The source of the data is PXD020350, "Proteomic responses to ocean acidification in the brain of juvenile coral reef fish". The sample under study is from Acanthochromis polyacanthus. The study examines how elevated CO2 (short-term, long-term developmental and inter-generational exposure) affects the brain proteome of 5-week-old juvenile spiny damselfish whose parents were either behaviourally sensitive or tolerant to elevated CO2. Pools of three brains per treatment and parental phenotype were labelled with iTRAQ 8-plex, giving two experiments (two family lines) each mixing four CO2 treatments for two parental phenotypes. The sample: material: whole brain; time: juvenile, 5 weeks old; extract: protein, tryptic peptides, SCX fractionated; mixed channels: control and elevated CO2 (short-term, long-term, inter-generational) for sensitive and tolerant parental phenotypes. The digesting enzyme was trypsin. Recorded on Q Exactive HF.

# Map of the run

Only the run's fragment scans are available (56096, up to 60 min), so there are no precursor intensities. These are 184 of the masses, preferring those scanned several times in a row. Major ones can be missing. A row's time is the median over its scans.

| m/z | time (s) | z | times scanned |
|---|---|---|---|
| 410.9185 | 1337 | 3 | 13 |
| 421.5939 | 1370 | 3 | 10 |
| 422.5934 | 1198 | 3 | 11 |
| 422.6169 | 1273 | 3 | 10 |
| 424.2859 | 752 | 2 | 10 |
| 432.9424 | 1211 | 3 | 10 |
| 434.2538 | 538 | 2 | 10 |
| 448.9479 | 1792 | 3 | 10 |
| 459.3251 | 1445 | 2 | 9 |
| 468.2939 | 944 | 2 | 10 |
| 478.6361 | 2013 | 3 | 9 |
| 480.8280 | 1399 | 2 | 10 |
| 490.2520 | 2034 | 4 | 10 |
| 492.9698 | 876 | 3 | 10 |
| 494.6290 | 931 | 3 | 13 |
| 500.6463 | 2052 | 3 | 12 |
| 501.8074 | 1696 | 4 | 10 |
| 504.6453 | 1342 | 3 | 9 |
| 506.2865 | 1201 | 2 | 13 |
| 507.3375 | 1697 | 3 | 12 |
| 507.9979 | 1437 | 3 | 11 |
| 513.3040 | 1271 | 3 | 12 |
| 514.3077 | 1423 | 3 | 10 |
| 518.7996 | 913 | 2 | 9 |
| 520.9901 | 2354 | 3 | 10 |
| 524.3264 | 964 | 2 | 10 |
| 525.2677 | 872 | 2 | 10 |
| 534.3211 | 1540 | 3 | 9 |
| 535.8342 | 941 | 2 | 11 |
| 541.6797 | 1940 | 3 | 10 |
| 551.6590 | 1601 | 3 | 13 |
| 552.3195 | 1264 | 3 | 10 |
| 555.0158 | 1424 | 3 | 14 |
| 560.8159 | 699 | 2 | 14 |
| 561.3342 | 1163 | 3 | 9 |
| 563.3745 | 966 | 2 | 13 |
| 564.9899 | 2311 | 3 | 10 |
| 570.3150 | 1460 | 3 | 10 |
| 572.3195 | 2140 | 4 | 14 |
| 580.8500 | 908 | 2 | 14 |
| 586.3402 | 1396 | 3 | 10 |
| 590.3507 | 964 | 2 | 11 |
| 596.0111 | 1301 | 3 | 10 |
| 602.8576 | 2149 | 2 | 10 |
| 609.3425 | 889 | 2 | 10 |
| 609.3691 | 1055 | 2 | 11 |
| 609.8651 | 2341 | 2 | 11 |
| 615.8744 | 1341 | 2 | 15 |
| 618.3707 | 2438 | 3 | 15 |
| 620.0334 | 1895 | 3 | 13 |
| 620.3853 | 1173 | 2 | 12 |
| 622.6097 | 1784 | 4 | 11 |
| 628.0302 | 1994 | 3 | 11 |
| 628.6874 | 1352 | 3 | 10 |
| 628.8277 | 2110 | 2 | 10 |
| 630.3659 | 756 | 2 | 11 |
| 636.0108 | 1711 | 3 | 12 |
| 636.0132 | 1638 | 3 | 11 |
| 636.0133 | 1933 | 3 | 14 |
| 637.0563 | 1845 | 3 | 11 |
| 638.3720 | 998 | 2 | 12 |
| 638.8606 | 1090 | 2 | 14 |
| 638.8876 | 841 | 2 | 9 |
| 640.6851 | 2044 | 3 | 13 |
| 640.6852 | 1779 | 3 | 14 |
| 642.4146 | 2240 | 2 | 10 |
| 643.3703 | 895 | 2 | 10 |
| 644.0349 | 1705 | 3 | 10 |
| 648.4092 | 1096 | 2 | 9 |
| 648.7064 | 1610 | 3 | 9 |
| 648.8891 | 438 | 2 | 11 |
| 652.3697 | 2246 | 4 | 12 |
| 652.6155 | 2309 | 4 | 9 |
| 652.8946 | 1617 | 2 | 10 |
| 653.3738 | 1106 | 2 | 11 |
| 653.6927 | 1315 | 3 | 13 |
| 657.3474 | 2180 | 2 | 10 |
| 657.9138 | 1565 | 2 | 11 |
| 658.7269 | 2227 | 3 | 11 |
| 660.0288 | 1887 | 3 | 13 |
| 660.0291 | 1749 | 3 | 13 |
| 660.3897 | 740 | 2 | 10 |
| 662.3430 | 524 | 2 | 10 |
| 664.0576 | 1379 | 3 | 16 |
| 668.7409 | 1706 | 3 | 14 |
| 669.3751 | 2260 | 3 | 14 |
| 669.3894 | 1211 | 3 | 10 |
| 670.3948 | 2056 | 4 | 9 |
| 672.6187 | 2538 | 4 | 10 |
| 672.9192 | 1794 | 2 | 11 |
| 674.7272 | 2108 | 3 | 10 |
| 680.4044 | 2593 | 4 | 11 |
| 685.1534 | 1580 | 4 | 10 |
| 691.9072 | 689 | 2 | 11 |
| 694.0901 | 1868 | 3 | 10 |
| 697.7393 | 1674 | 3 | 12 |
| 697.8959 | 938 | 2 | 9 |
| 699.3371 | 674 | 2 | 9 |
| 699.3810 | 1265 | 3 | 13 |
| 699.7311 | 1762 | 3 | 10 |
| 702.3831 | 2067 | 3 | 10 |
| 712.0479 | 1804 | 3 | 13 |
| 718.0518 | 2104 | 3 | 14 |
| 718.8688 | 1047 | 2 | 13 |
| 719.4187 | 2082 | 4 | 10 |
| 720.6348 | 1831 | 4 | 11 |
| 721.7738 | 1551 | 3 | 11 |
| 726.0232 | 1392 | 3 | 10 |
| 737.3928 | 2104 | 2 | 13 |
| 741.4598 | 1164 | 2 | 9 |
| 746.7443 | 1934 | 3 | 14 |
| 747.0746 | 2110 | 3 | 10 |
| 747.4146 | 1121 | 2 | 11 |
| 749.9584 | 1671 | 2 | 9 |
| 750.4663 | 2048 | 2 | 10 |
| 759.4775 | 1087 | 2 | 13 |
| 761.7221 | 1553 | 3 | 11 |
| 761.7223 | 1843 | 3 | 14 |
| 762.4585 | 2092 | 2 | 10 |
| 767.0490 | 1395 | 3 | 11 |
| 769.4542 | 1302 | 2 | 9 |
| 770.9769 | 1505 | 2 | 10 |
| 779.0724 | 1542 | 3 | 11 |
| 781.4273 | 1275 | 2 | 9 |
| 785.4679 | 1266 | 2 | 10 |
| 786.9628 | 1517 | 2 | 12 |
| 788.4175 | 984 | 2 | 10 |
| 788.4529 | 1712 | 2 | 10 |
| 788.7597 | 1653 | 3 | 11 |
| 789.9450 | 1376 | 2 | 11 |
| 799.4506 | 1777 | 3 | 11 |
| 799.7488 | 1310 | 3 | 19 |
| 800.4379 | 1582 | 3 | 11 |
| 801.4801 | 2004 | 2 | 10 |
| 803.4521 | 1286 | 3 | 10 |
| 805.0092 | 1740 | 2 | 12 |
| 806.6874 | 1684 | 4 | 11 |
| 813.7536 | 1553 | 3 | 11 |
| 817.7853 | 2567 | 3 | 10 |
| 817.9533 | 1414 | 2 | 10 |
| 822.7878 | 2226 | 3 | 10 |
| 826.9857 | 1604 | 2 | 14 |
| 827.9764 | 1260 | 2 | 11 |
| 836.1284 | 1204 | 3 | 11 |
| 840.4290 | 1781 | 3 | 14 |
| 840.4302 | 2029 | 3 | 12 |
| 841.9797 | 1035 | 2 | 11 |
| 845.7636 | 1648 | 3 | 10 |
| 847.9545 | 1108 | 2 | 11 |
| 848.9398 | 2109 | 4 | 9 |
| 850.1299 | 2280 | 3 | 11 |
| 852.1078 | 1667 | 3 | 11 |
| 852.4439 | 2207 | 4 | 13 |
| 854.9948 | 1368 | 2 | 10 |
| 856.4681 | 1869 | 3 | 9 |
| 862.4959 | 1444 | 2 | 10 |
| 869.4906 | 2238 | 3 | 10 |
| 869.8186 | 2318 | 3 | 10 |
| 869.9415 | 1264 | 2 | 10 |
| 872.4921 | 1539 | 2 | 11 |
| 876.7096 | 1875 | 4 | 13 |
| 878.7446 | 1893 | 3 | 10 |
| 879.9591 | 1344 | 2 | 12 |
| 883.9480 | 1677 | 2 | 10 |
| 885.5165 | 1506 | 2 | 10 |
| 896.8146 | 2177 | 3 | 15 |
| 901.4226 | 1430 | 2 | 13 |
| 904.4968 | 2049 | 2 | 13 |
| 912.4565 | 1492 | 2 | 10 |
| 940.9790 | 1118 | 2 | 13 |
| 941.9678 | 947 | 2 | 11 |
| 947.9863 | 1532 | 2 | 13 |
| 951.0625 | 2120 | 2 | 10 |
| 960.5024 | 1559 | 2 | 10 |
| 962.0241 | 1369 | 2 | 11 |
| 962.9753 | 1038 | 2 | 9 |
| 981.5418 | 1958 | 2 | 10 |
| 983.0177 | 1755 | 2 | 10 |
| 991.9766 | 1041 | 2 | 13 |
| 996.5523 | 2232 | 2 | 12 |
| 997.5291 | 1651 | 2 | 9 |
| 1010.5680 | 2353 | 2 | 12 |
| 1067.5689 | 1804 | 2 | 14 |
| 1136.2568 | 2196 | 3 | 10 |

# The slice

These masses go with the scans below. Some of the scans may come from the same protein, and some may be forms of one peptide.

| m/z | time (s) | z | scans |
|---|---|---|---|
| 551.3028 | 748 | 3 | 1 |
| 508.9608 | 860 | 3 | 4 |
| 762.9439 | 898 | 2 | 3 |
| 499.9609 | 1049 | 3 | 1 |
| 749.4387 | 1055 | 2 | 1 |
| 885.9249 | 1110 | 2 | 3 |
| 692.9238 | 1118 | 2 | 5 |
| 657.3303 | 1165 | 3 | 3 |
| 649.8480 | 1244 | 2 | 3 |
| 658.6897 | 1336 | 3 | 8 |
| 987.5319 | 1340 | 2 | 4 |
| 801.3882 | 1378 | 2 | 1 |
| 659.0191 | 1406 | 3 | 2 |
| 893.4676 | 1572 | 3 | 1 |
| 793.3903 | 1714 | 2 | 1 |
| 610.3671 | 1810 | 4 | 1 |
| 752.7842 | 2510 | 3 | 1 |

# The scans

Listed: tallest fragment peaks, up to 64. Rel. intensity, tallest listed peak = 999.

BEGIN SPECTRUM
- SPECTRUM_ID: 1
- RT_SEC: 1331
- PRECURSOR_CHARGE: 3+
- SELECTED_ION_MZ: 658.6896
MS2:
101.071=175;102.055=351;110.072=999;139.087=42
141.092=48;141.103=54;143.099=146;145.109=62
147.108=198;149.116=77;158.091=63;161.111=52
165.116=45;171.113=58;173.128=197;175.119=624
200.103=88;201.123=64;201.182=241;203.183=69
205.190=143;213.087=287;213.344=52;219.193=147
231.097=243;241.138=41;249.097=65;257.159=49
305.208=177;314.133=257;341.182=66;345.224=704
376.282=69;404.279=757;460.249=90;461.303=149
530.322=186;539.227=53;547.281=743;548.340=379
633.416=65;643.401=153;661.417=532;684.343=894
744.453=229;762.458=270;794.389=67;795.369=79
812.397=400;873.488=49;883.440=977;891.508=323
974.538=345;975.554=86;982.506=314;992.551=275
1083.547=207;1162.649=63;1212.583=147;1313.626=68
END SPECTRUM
Best hit: (itraq8)-VGSLTETVAQHSDAVR, probability 0.99
Peak assignments:
- 101.071: immonium Q
- 102.055: immonium E
- 110.072: immonium H
- 158.091: y1-NH3
- 171.113: int(VA)
- 173.128: int(SL-CO)
- 175.119: y1
- 200.103: int(AQ)
- 201.123: int(SL)
- 213.087: int(TE-H2O)
- 231.097: int(TE)
- 257.159: y2-NH3
- 345.224: y3
- 376.282: a1
- 404.279: b1
- 460.249: y4
- 461.303: b2
- 530.322: b3-H2O
- 547.281: y5
- 548.340: b3
- 633.416: a4
- 643.401: b4-H2O
- 661.417: b4
- 684.343: y6
- 744.453: b5-H2O
- 762.458: b5
- 794.389: y7-H2O
- 795.369: y7-NH3
- 812.397: y7
- 873.488: b6-H2O
- 883.440: y8
- 891.508: b6
- 974.538: b7-H2O
- 982.506: y9
- 992.551: b7
- 1083.547: y10
- 1162.649: b9
- 1212.583: y11
- 1313.626: y12

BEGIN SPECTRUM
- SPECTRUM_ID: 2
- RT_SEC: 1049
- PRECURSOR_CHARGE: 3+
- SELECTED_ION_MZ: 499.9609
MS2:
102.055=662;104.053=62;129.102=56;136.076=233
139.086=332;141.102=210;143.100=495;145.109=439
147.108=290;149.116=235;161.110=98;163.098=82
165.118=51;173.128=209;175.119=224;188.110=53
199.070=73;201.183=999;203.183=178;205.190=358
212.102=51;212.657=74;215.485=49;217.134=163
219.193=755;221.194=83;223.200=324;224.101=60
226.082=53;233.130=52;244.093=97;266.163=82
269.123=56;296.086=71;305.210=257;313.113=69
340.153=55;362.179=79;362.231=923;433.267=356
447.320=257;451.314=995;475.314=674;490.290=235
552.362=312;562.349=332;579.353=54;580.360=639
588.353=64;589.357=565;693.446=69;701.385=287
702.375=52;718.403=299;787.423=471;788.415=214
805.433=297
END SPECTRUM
Best hit: (itraq8)-GLNESLEK(itraq8), probability 0.99
Peak assignments:
- 102.055: immonium E
- 226.082: int(NE-H2O)
- 244.093: int(NE)
- 305.210: whole tag
- 362.231: b1
- 447.320: a2
- 451.314: y1
- 475.314: b2
- 562.349: y2-H2O
- 580.360: y2
- 589.357: b3
- 693.446: y3
- 701.385: b4-NH3
- 718.403: b4
- 787.423: b5-H2O
- 788.415: b5-NH3
- 805.433: b5

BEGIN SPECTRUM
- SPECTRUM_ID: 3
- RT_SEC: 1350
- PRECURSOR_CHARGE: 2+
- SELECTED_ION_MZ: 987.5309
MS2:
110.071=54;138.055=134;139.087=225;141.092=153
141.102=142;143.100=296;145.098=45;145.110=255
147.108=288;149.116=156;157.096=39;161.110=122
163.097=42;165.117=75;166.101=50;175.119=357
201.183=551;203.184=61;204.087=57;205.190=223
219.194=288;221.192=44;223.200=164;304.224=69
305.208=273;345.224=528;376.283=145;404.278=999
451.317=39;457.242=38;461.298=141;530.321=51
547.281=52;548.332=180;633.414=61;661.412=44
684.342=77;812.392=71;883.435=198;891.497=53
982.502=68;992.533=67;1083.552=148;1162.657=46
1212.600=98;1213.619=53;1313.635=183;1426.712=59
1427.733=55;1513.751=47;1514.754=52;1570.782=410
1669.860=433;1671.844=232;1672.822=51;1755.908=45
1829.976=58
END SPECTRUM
Same neutral mass as scan 1, in a different charge state and at about the same time. The peaks in common include that scan's y5, y6, y7, y8, y9, y10, y11 and y12.
Best hit: (itraq8)-VGSLTETVAQHSDAVR, probability 0.99
Peak assignments:
- 110.071: immonium H
- 175.119: y1
- 345.224: y3
- 376.283: a1
- 404.278: b1
- 461.298: b2
- 530.321: b3-H2O
- 547.281: y5
- 548.332: b3
- 661.412: b4
- 684.342: y6
- 812.392: y7
- 883.435: y8
- 891.497: b6
- 982.502: y9
- 1083.552: y10
- 1162.657: b9
- 1212.600: y11
- 1313.635: y12
- 1426.712: y13
- 1513.751: y14
- 1514.754: y14 isotope
- 1570.782: y15

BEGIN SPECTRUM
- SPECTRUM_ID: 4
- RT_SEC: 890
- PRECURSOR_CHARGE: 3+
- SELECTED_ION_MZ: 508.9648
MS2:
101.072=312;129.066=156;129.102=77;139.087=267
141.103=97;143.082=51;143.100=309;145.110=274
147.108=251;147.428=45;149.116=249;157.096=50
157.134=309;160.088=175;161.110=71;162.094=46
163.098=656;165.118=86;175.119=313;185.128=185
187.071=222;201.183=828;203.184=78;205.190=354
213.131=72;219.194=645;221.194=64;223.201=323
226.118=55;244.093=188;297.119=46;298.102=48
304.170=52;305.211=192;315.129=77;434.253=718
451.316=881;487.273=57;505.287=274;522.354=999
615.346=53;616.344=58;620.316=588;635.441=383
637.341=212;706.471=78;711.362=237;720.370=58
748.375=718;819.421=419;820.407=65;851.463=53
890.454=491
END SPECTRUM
Best hit: (itraq8)-EADQAALAK(itraq8), probability 0.99
Peak assignments:
- 101.072: immonium Q
- 143.082: int(AA)
- 157.134: int(AL-CO)
- 185.128: int(AL)
- 187.071: int(AD)
- 244.093: int(DQ)
- 305.211: whole tag
- 315.129: int(ADQ)
- 434.253: b1
- 451.316: y1
- 487.273: b2-H2O
- 505.287: b2
- 522.354: y2
- 620.316: b3
- 635.441: y3
- 706.471: y4
- 748.375: b4
- 819.421: b5
- 890.454: b6

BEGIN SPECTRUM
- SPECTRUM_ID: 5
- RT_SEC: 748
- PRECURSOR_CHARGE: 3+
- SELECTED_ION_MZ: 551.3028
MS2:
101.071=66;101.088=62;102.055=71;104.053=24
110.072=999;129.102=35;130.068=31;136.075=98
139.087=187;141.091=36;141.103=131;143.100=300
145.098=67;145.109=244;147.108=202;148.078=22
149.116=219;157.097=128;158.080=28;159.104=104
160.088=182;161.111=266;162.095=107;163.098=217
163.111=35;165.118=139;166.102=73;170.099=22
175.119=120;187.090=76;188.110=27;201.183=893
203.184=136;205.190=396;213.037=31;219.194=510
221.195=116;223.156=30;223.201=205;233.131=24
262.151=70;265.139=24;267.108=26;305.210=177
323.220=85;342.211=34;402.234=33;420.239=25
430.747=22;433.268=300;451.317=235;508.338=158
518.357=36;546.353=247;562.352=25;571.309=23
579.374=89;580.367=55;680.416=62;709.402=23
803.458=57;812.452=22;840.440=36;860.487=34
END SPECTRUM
Best hit: (itraq8)-QLHEMEEK(itraq8), probability 0.99
Peak assignments:
- 101.071: immonium Q
- 102.055: immonium E
- 104.053: immonium M
- 110.072: immonium H
- 305.210: whole tag
- 342.211: b3++
- 433.268: b1
- 451.317: y1
- 518.357: a2
- 546.353: b2
- 562.352: y2-H2O
- 580.367: y2
- 709.402: y3
- 812.452: b4
- 840.440: y4

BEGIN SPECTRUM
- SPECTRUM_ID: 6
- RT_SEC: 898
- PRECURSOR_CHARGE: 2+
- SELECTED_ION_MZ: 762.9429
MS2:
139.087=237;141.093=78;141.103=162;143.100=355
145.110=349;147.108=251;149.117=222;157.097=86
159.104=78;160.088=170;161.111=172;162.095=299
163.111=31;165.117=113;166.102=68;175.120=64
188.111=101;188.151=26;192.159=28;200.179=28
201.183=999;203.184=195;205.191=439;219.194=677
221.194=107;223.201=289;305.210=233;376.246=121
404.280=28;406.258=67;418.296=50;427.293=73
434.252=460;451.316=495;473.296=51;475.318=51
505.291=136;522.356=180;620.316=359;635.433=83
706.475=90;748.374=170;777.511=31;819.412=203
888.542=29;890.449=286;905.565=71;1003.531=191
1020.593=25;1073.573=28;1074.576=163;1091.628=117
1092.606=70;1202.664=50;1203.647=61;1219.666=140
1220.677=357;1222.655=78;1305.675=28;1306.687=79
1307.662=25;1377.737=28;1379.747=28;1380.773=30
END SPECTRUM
Same neutral mass as scan 4, in a different charge state and at about the same time. The peaks in common include scan 4's b3, b4, b5, b6, y1, y2, y3 and y4.
Best hit: (itraq8)-EADQAALAK(itraq8), probability 0.99
Peak assignments:
- 305.210: whole tag
- 406.258: a1
- 434.252: b1
- 451.316: y1
- 505.291: b2
- 522.356: y2
- 620.316: b3
- 635.433: y3
- 706.475: y4
- 748.374: b4
- 777.511: y5
- 819.412: b5
- 888.542: y6-NH3
- 890.449: b6
- 905.565: y6
- 1003.531: b7
- 1020.593: y7
- 1074.576: b8
- 1091.628: y8

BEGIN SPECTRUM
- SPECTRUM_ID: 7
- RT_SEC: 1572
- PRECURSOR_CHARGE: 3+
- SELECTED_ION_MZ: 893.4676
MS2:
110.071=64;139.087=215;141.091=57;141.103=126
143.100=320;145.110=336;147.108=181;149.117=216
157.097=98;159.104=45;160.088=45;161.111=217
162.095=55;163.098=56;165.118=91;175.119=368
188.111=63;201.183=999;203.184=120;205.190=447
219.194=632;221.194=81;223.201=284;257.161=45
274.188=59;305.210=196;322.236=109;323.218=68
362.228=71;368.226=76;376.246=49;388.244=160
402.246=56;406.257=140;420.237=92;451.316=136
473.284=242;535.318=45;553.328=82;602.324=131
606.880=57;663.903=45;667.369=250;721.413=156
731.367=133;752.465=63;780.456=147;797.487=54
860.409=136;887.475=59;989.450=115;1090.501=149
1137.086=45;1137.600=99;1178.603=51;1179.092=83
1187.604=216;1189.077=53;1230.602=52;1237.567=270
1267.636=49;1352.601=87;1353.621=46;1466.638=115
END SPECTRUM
Best hit: (itraq8)-TFNIK(itraq8)NDFTEEEEAQVR, probability 0.99
Peak assignments:
- 175.119: y1
- 257.161: y2-NH3
- 274.188: y2
- 305.210: whole tag
- 402.246: y3
- 406.257: b1
- 473.284: y4
- 535.318: b2-H2O
- 553.328: b2
- 602.324: y5
- 606.880: b5++
- 663.903: b6++
- 667.369: b3
- 721.413: b7++
- 731.367: y6
- 752.465: a4
- 780.456: b4
- 860.409: y7
- 989.450: y8
- 1090.501: y9
- 1237.567: y10
- 1352.601: y11
- 1466.638: y12

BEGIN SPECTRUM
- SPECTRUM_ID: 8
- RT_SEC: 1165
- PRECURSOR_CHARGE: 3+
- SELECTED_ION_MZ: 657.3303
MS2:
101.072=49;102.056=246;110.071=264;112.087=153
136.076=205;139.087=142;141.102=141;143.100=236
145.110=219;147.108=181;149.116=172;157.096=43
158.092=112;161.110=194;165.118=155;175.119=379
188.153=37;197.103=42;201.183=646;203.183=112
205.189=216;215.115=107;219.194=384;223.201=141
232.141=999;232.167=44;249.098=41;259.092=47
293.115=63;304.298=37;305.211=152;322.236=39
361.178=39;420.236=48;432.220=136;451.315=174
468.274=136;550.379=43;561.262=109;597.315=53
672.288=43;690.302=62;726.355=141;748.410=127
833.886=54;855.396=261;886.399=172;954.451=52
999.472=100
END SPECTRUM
Best hit: (itraq8)-YEEEVLGREEAEGR, probability 0.99
Peak assignments:
- 102.056: immonium E
- 112.087: immonium R-NH3
- 136.076: immonium Y
- 158.092: y1-NH3
- 175.119: y1
- 215.115: y2-NH3
- 232.141: y2
- 305.211: whole tag
- 361.178: y3
- 432.220: y4
- 468.274: b1
- 561.262: y5
- 597.315: b2
- 672.288: y6-H2O
- 690.302: y6
- 726.355: b3
- 855.396: b4
- 886.399: y8-NH3
- 999.472: y9-NH3

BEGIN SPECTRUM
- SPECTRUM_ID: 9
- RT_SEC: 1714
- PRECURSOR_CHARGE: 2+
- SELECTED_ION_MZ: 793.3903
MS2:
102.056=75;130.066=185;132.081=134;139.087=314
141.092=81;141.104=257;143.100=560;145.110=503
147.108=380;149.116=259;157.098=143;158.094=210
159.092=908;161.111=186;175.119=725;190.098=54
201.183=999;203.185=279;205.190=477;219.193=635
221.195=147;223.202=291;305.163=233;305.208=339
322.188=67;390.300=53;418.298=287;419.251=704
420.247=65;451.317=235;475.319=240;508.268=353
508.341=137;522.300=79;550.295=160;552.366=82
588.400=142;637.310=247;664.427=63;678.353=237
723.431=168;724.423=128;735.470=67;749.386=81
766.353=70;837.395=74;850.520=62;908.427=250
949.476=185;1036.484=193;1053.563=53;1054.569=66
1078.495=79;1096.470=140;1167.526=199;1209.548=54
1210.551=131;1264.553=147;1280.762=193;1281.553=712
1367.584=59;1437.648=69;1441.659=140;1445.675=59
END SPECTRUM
Best hit: (itraq8)-NMQAAEEWFR, probability 0.99
Peak assignments:
- 102.056: immonium E
- 158.094: y1-NH3
- 159.092: immonium W
- 175.119: y1
- 305.163: y2-NH3
- 322.188: y2
- 419.251: b1
- 508.268: y3
- 522.300: a2
- 550.295: b2
- 637.310: y4
- 678.353: b3
- 749.386: b4
- 766.353: y5
- 837.395: y6
- 908.427: y7
- 949.476: b6
- 1036.484: y8
- 1167.526: y9

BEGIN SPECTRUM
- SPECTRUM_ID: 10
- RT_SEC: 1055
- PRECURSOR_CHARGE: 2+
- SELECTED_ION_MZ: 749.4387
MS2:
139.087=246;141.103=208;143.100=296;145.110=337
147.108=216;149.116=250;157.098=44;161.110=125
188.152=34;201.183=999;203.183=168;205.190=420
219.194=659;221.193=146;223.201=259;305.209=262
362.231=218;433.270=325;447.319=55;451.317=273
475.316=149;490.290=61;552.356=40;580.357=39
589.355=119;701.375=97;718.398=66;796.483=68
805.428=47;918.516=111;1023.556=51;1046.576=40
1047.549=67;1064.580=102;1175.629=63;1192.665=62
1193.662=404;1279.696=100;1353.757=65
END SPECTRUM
Same neutral mass as scan 2, in a different charge state and at about the same time. Shared peaks include that scan's b1, b2, b3, b4, b5, y1 and y2.
Best hit: (itraq8)-GLNESLEK(itraq8), probability 0.99
Peak assignments:
- 305.209: whole tag
- 362.231: b1
- 447.319: a2
- 451.317: y1
- 475.316: b2
- 580.357: y2
- 589.355: b3
- 701.375: b4-NH3
- 718.398: b4
- 805.428: b5
- 918.516: b6
- 1023.556: y6
- 1047.549: b7

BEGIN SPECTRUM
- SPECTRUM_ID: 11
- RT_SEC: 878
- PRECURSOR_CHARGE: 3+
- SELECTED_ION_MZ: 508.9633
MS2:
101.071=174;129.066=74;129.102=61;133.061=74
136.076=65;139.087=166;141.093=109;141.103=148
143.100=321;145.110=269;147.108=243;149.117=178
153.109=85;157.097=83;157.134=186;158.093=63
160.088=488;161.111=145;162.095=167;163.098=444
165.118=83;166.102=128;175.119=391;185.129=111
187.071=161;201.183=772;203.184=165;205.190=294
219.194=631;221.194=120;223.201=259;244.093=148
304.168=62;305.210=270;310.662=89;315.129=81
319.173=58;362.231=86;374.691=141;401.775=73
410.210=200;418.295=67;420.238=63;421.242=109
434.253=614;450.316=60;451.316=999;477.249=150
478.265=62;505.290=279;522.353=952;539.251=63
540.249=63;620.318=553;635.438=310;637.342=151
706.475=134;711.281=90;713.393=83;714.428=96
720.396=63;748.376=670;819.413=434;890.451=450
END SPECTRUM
The same neutral mass as scan 6, at another charge and at about the same time. Recurring here: scan 6's b3, b4, b5, b6, y1, y2, y3 and y4.
Best hit: (itraq8)-EADQAALAK(itraq8), probability 0.99
Peak assignments:
- 101.071: immonium Q
- 305.210: whole tag
- 315.129: int(ADQ)
- 434.253: b1
- 451.316: y1
- 505.290: b2
- 522.353: y2
- 620.318: b3
- 635.438: y3
- 706.475: y4
- 748.376: b4
- 819.413: b5
- 890.451: b6

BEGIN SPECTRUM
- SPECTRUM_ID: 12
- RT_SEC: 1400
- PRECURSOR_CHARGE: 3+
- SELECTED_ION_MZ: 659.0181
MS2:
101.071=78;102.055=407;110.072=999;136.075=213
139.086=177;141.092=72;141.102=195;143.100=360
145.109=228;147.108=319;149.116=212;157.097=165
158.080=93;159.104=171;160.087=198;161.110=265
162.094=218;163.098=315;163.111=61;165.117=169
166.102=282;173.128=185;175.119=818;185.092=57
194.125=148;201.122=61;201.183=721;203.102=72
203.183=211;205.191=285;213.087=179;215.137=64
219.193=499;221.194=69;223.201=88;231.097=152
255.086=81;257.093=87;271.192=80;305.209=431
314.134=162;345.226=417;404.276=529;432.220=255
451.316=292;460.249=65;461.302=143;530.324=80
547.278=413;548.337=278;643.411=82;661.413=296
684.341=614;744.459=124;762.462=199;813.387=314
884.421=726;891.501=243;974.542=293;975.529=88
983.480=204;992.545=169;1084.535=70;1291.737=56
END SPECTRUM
Compared with scan 3, the neutral mass is about 0.99 Da heavier. Shared peaks include that scan's b2, b3, b4, b6, y1, y3, y5 and y6. Moved by the same mass: scan 3's y7 to 813.387, y8 to 884.421, y9 to 983.480, y10 to 1084.535.
Best hit: (itraq8)-VGSLTETVAQ(deam)HSDAVR, probability 0.99
Peak assignments:
- 102.055: immonium E
- 110.072: immonium H
- 173.128: int(SL-CO)
- 175.119: y1
- 201.122: int(SL)
- 203.102: int(TE-CO)
- 213.087: int(TE-H2O)
- 215.137: int(LT)
- 231.097: int(TE)
- 305.209: whole tag
- 345.226: y3
- 404.276: b1
- 460.249: y4
- 461.302: b2
- 530.324: b3-H2O
- 547.278: y5
- 548.337: b3
- 643.411: b4-H2O
- 661.413: b4
- 684.341: y6
- 744.459: b5-H2O
- 762.462: b5
- 813.387: y7
- 884.421: y8
- 891.501: b6
- 974.542: b7-H2O
- 983.480: y9
- 992.545: b7
- 1084.535: y10

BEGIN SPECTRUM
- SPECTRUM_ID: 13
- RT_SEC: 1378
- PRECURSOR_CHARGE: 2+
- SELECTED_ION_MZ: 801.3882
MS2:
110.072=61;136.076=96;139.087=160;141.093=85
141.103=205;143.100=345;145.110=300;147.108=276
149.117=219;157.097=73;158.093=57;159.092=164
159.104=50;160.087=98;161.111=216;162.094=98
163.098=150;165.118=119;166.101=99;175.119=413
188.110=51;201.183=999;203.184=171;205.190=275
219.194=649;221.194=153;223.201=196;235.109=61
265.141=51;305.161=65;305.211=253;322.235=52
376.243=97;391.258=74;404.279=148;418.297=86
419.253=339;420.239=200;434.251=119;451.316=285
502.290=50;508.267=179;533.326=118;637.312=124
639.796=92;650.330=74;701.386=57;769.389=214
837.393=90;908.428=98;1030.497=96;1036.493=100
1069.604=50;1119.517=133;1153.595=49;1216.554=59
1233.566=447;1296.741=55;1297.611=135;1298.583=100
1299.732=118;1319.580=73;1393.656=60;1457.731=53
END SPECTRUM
Relative to scan 9, this peptide measures about 16.00 Da heavier. The peaks in common include scan 9's b1, y1, y3, y4, y6, y7 and y8.
Best hit: (itraq8)-NM(ox)QAAEEWFR, probability 0.99
Peak assignments:
- 158.093: y1-NH3
- 159.092: immonium W
- 175.119: y1
- 305.161: y2-NH3
- 305.211: whole tag
- 391.258: a1
- 419.253: b1
- 508.267: y3
- 637.312: y4
- 701.386: b4-CH4SO
- 769.389: parent-CH4SO++
- 837.393: y6
- 908.428: y7
- 1036.493: y8
- 1119.517: y9-CH4SO

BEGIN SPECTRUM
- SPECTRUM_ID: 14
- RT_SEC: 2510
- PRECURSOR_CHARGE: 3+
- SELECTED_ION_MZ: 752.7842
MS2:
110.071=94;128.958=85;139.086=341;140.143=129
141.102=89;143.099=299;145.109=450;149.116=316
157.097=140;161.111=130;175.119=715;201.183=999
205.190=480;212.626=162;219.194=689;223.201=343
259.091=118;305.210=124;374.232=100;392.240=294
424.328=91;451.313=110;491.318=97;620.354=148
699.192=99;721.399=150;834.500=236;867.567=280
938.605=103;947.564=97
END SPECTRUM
Best hit: (itraq8)-SVETLLEELAFLK(itraq8)R, probability 0.99
Peak assignments:
- 175.119: y1
- 305.210: whole tag
- 392.240: b1
- 491.318: b2
- 620.354: b3
- 721.399: b4
- 834.500: b5
- 867.567: y4
- 938.605: y5
- 947.564: b6

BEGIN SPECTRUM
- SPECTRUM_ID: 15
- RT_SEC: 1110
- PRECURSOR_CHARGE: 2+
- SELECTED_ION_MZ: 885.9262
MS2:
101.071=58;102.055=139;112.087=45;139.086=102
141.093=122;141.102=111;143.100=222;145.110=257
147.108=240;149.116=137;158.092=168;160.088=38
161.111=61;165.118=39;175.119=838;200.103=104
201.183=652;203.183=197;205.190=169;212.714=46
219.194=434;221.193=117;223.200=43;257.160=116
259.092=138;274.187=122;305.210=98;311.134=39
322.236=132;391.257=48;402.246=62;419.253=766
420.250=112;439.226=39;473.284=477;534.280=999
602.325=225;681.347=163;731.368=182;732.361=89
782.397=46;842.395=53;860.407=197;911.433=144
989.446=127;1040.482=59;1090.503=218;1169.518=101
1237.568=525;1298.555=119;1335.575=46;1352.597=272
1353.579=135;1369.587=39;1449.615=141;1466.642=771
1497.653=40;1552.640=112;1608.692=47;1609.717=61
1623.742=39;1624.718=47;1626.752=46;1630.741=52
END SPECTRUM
Relative to scan 7, the neutral mass is about 907.54 Da lighter. Recurring here: scan 7's y4, y5, y6, y7, y8, y9, y10 and y11.
Best hit: (itraq8)-NDFTEEEEAQVR, probability 0.99
Peak assignments:
- 101.071: immonium Q
- 102.055: immonium E
- 112.087: immonium R-NH3
- 158.092: y1-NH3
- 175.119: y1
- 200.103: int(AQ)
- 257.160: y2-NH3
- 259.092: int(EE)
- 274.187: y2
- 305.210: whole tag
- 391.257: a1
- 402.246: y3
- 419.253: b1
- 473.284: y4
- 534.280: b2
- 602.325: y5
- 681.347: b3
- 731.368: y6
- 782.397: b4
- 842.395: y7-H2O
- 860.407: y7
- 911.433: b5
- 989.446: y8
- 1040.482: b6
- 1090.503: y9
- 1169.518: b7
- 1237.568: y10
- 1298.555: b8
- 1335.575: y11-NH3
- 1352.597: y11
- 1369.587: b9
- 1497.653: b10

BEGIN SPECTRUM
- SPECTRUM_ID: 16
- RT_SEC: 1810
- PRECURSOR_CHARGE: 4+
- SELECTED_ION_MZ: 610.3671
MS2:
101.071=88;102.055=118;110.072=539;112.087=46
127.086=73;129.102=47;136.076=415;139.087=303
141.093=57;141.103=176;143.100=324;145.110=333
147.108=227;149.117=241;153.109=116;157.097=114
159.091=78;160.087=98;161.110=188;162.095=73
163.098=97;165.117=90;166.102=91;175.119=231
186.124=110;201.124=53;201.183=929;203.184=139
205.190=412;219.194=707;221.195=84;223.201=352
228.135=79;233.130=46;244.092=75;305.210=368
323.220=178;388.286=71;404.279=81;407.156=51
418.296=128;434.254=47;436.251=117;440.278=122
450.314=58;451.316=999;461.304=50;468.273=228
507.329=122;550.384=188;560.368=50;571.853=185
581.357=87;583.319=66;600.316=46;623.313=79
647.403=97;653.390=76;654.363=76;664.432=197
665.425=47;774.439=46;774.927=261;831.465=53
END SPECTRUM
Best hit: (itraq8)-YLK(itraq8)EYQDLLNVK(itraq8), probability 0.99
Peak assignments:
- 101.071: immonium Q
- 102.055: immonium E
- 136.076: immonium Y
- 305.210: whole tag
- 407.156: int(YQD)
- 440.278: a1
- 451.316: y1
- 468.273: b1
- 507.329: b3++
- 550.384: y2
- 571.853: b4++
- 581.357: b2
- 647.403: y3-NH3
- 653.390: b5++
- 664.432: y3
- 774.927: b7++
- 831.465: b8++

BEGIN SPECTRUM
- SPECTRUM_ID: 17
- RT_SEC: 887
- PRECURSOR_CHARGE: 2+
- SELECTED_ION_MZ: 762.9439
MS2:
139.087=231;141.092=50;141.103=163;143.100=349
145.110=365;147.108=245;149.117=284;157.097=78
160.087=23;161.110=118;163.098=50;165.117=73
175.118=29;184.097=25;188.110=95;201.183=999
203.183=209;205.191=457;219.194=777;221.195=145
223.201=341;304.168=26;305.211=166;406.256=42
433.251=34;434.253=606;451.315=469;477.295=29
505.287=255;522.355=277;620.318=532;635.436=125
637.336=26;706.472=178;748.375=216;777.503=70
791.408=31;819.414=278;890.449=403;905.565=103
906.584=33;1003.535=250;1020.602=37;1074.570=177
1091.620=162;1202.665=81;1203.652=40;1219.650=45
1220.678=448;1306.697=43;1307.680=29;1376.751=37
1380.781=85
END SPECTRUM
The same neutral mass as scan 4, at another charge and at about the same time. Shared peaks include that scan's b3, b4, b5, b6, y1, y2, y3 and y4.
Best hit: (itraq8)-EADQAALAK(itraq8), probability 0.99
Peak assignments:
- 305.211: whole tag
- 406.256: a1
- 434.253: b1
- 451.315: y1
- 477.295: a2
- 505.287: b2
- 522.355: y2
- 620.318: b3
- 635.436: y3
- 706.472: y4
- 748.375: b4
- 777.503: y5
- 819.414: b5
- 890.449: b6
- 905.565: y6
- 1003.535: b7
- 1020.602: y7
- 1074.570: b8
- 1091.620: y8

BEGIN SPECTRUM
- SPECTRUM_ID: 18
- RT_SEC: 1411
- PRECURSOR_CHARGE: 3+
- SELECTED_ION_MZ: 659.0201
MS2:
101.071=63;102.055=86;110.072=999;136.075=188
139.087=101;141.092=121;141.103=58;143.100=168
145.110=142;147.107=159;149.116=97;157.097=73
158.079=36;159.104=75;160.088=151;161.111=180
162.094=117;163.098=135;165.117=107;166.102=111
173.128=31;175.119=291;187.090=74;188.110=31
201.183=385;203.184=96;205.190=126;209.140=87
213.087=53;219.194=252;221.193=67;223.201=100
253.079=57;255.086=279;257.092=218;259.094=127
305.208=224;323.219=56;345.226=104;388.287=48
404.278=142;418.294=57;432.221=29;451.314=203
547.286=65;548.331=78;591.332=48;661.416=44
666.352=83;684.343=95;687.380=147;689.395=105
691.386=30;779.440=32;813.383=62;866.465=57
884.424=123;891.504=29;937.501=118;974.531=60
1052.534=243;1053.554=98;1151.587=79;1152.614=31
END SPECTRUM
Same precursor as scan 12 and at about the same time. The peaks in common include scan 12's b4, b6, y1, y3, y5, y6, y7 and y8.
Best hit: (itraq8)-VGSLTETVAQ(deam)HSDAVR, probability 0.99
Peak assignments:
- 102.055: immonium E
- 110.072: immonium H
- 175.119: y1
- 345.226: y3
- 404.278: b1
- 547.286: y5
- 548.331: b3
- 661.416: b4
- 684.343: y6
- 813.383: y7
- 884.424: y8
- 891.504: b6
- 974.531: b7-H2O

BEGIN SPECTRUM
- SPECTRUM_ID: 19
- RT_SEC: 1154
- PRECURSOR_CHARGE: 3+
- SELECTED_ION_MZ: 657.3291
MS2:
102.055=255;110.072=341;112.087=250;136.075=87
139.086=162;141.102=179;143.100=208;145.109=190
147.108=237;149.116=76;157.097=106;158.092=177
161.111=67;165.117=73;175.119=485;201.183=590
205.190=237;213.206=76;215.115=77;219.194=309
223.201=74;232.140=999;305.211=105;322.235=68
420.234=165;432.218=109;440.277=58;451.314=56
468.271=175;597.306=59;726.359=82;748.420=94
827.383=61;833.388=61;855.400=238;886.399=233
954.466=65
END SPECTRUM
The same precursor as scan 8 and at about the same time. Shared peaks include scan 8's b1, b3, b4, y1, y2 and y4.
Best hit: (itraq8)-YEEEVLGREEAEGR, probability 0.99
Peak assignments:
- 102.055: immonium E
- 112.087: immonium R-NH3
- 136.075: immonium Y
- 158.092: y1-NH3
- 175.119: y1
- 215.115: y2-NH3
- 232.140: y2
- 305.211: whole tag
- 432.218: y4
- 440.277: a1
- 468.271: b1
- 726.359: b3
- 855.400: b4
- 886.399: y8-NH3
- 954.466: b5

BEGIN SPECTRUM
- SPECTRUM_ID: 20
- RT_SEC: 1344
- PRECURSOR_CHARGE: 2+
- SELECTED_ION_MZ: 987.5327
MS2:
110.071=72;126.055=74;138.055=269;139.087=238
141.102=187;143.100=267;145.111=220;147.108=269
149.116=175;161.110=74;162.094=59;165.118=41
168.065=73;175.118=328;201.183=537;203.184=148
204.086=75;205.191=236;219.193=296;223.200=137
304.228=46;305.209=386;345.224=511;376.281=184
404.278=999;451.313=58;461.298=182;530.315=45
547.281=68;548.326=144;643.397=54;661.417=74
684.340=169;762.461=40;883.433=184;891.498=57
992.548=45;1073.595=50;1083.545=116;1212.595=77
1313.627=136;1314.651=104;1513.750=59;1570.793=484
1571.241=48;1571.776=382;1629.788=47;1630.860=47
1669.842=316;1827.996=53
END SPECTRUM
The same precursor as scan 3 and at about the same time. Recurring here: that scan's y5, y6, y8, y10, y11, y12, y14 and y15.
Best hit: (itraq8)-VGSLTETVAQHSDAVR, probability 0.99
Peak assignments:
- 110.071: immonium H
- 175.118: y1
- 305.209: whole tag
- 345.224: y3
- 376.281: a1
- 404.278: b1
- 461.298: b2
- 530.315: b3-H2O
- 547.281: y5
- 548.326: b3
- 643.397: b4-H2O
- 661.417: b4
- 684.340: y6
- 762.461: b5
- 883.433: y8
- 891.498: b6
- 992.548: b7
- 1073.595: b8-H2O
- 1083.545: y10
- 1212.595: y11
- 1313.627: y12
- 1513.750: y14
- 1570.793: y15

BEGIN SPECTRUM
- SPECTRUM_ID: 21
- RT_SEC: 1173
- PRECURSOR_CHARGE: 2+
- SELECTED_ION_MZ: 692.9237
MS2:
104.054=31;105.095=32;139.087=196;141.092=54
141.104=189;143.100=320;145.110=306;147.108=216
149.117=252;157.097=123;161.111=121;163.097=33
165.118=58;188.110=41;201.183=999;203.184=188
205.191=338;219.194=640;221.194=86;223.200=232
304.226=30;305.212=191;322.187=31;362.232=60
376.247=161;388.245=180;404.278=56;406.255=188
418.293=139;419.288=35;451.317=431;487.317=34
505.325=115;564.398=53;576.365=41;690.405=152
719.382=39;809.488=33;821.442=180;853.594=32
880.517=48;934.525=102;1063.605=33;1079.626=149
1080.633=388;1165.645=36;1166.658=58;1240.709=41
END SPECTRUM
Best hit: (itraq8)-TVANMIK(itraq8), probability 0.99
Peak assignments:
- 104.054: immonium M
- 305.212: whole tag
- 406.255: b1
- 451.317: y1
- 487.317: b2-H2O
- 505.325: b2
- 564.398: y2
- 576.365: b3
- 690.405: b4
- 809.488: y4
- 821.442: b5
- 880.517: y5
- 934.525: b6

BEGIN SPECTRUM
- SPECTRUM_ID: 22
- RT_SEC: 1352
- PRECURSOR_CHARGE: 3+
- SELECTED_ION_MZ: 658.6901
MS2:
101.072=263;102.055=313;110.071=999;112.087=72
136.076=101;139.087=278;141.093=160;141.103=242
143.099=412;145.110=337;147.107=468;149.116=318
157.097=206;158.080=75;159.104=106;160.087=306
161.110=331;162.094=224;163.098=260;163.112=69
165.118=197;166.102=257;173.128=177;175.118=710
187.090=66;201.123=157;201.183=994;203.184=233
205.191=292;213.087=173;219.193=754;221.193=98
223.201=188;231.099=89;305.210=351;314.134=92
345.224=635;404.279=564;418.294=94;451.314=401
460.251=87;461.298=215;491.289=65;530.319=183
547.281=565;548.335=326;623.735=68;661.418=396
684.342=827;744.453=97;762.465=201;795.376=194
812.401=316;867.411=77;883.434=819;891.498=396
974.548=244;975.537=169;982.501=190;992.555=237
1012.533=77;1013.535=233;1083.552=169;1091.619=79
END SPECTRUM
The same neutral mass as scan 3, in a different charge state and at about the same time. The peaks in common include that scan's y1, y3, y5, y6, y7, y8, y9 and y10.
Best hit: (itraq8)-VGSLTETVAQHSDAVR, probability 0.99
Peak assignments:
- 101.072: immonium Q
- 102.055: immonium E
- 110.071: immonium H
- 112.087: immonium R-NH3
- 173.128: int(SL-CO)
- 175.118: y1
- 201.123: int(SL)
- 213.087: int(TE-H2O)
- 231.099: int(TE)
- 305.210: whole tag
- 345.224: y3
- 404.279: b1
- 460.251: y4
- 461.298: b2
- 530.319: b3-H2O
- 547.281: y5
- 548.335: b3
- 661.418: b4
- 684.342: y6
- 744.453: b5-H2O
- 762.465: b5
- 795.376: y7-NH3
- 812.401: y7
- 883.434: y8
- 891.498: b6
- 974.548: b7-H2O
- 982.501: y9
- 992.555: b7
- 1083.552: y10
- 1091.619: b8

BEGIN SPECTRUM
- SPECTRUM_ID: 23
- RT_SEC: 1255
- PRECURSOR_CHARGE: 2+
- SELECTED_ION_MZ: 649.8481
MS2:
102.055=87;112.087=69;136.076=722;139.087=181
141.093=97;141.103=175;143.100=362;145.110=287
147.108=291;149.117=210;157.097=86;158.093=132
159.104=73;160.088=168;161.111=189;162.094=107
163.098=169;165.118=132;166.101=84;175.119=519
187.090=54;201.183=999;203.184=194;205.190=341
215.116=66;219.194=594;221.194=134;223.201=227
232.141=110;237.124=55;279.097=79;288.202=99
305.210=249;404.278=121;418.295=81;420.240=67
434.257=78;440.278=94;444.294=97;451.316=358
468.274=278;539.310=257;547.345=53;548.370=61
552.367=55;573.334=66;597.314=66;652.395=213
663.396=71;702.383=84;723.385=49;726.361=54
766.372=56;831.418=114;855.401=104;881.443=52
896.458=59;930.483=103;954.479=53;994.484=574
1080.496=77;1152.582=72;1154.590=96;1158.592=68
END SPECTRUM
Against scan 19, the neutral mass is about 671.28 Da lighter. The peaks in common include scan 19's b1, b3, b4, b5, y1 and y2.
Best hit: (itraq8)-YEEEVLGR, probability 0.99
Peak assignments:
- 102.055: immonium E
- 112.087: immonium R-NH3
- 136.076: immonium Y
- 158.093: y1-NH3
- 175.119: y1
- 215.116: y2-NH3
- 232.141: y2
- 305.210: whole tag
- 440.278: a1
- 444.294: y4
- 468.274: b1
- 573.334: y5
- 597.314: b2
- 702.383: y6
- 726.361: b3
- 831.418: y7
- 855.401: b4
- 954.479: b5

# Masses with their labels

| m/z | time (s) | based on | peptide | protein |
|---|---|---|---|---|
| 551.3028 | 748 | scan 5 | (itraq8)-QLHEMEEK(itraq8) | Neurofilament light chain (A0A3Q1F9E6) |
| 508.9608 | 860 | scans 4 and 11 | (itraq8)-EADQAALAK(itraq8) | Neurofilament light chain (A0A3Q1F9E6) |
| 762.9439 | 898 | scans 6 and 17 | (itraq8)-EADQAALAK(itraq8) | Neurofilament light chain (A0A3Q1F9E6) |
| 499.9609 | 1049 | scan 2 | (itraq8)-GLNESLEK(itraq8) | Neurofilament light chain (A0A3Q1F9E6) |
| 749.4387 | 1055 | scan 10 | (itraq8)-GLNESLEK(itraq8) | Neurofilament light chain (A0A3Q1F9E6) |
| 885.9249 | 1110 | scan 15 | (itraq8)-NDFTEEEEAQVR | S-phase kinase-associated protein 1 (A0A3Q1FKM7) |
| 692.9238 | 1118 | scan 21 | (itraq8)-TVANMIK(itraq8) | S-phase kinase-associated protein 1 (A0A3Q1FKM7) |
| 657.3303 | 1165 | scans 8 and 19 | (itraq8)-YEEEVLGREEAEGR | Neurofilament light chain (A0A3Q1F9E6) |
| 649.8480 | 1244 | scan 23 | (itraq8)-YEEEVLGR | Neurofilament light chain (A0A3Q1F9E6) |
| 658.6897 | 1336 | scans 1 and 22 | (itraq8)-VGSLTETVAQHSDAVR | Neurofilament light chain (A0A3Q1F9E6) |
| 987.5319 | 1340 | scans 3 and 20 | (itraq8)-VGSLTETVAQHSDAVR | Neurofilament light chain (A0A3Q1F9E6) |
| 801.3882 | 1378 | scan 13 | (itraq8)-NM(ox)QAAEEWFR | Neurofilament light chain (A0A3Q1F9E6) |
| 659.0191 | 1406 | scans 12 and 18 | (itraq8)-VGSLTETVAQ(deam)HSDAVR | Neurofilament light chain (A0A3Q1F9E6) |
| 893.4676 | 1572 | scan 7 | (itraq8)-TFNIK(itraq8)NDFTEEEEAQVR | S-phase kinase-associated protein 1 (A0A3Q1FKM7) |
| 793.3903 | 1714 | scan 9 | (itraq8)-NMQAAEEWFR | Neurofilament light chain (A0A3Q1F9E6) |
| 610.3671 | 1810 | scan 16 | (itraq8)-YLK(itraq8)EYQDLLNVK(itraq8) | Neurofilament light chain (A0A3Q1F9E6) |
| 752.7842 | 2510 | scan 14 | (itraq8)-SVETLLEELAFLK(itraq8)R | Neurofilament light chain (A0A3Q1F9E6) |

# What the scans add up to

- Scans 1, 2, 3, 4, 5, 6, 8, 9, 10, 11, 12, 13, 14, 16, 17, 18, 19, 20, 22 and 23: 9 peptides of Neurofilament light chain (A0A3Q1F9E6). These scans cover residues 176-189, 196-204, 210-223, 271-280, 283-298, 323-338 and 367-378 of its 540 residues.
- Scans 7, 15 and 21: 3 peptides of S-phase kinase-associated protein 1 (A0A3Q1FKM7). These scans cover residues 122-128 and 138-154 of its 163 residues.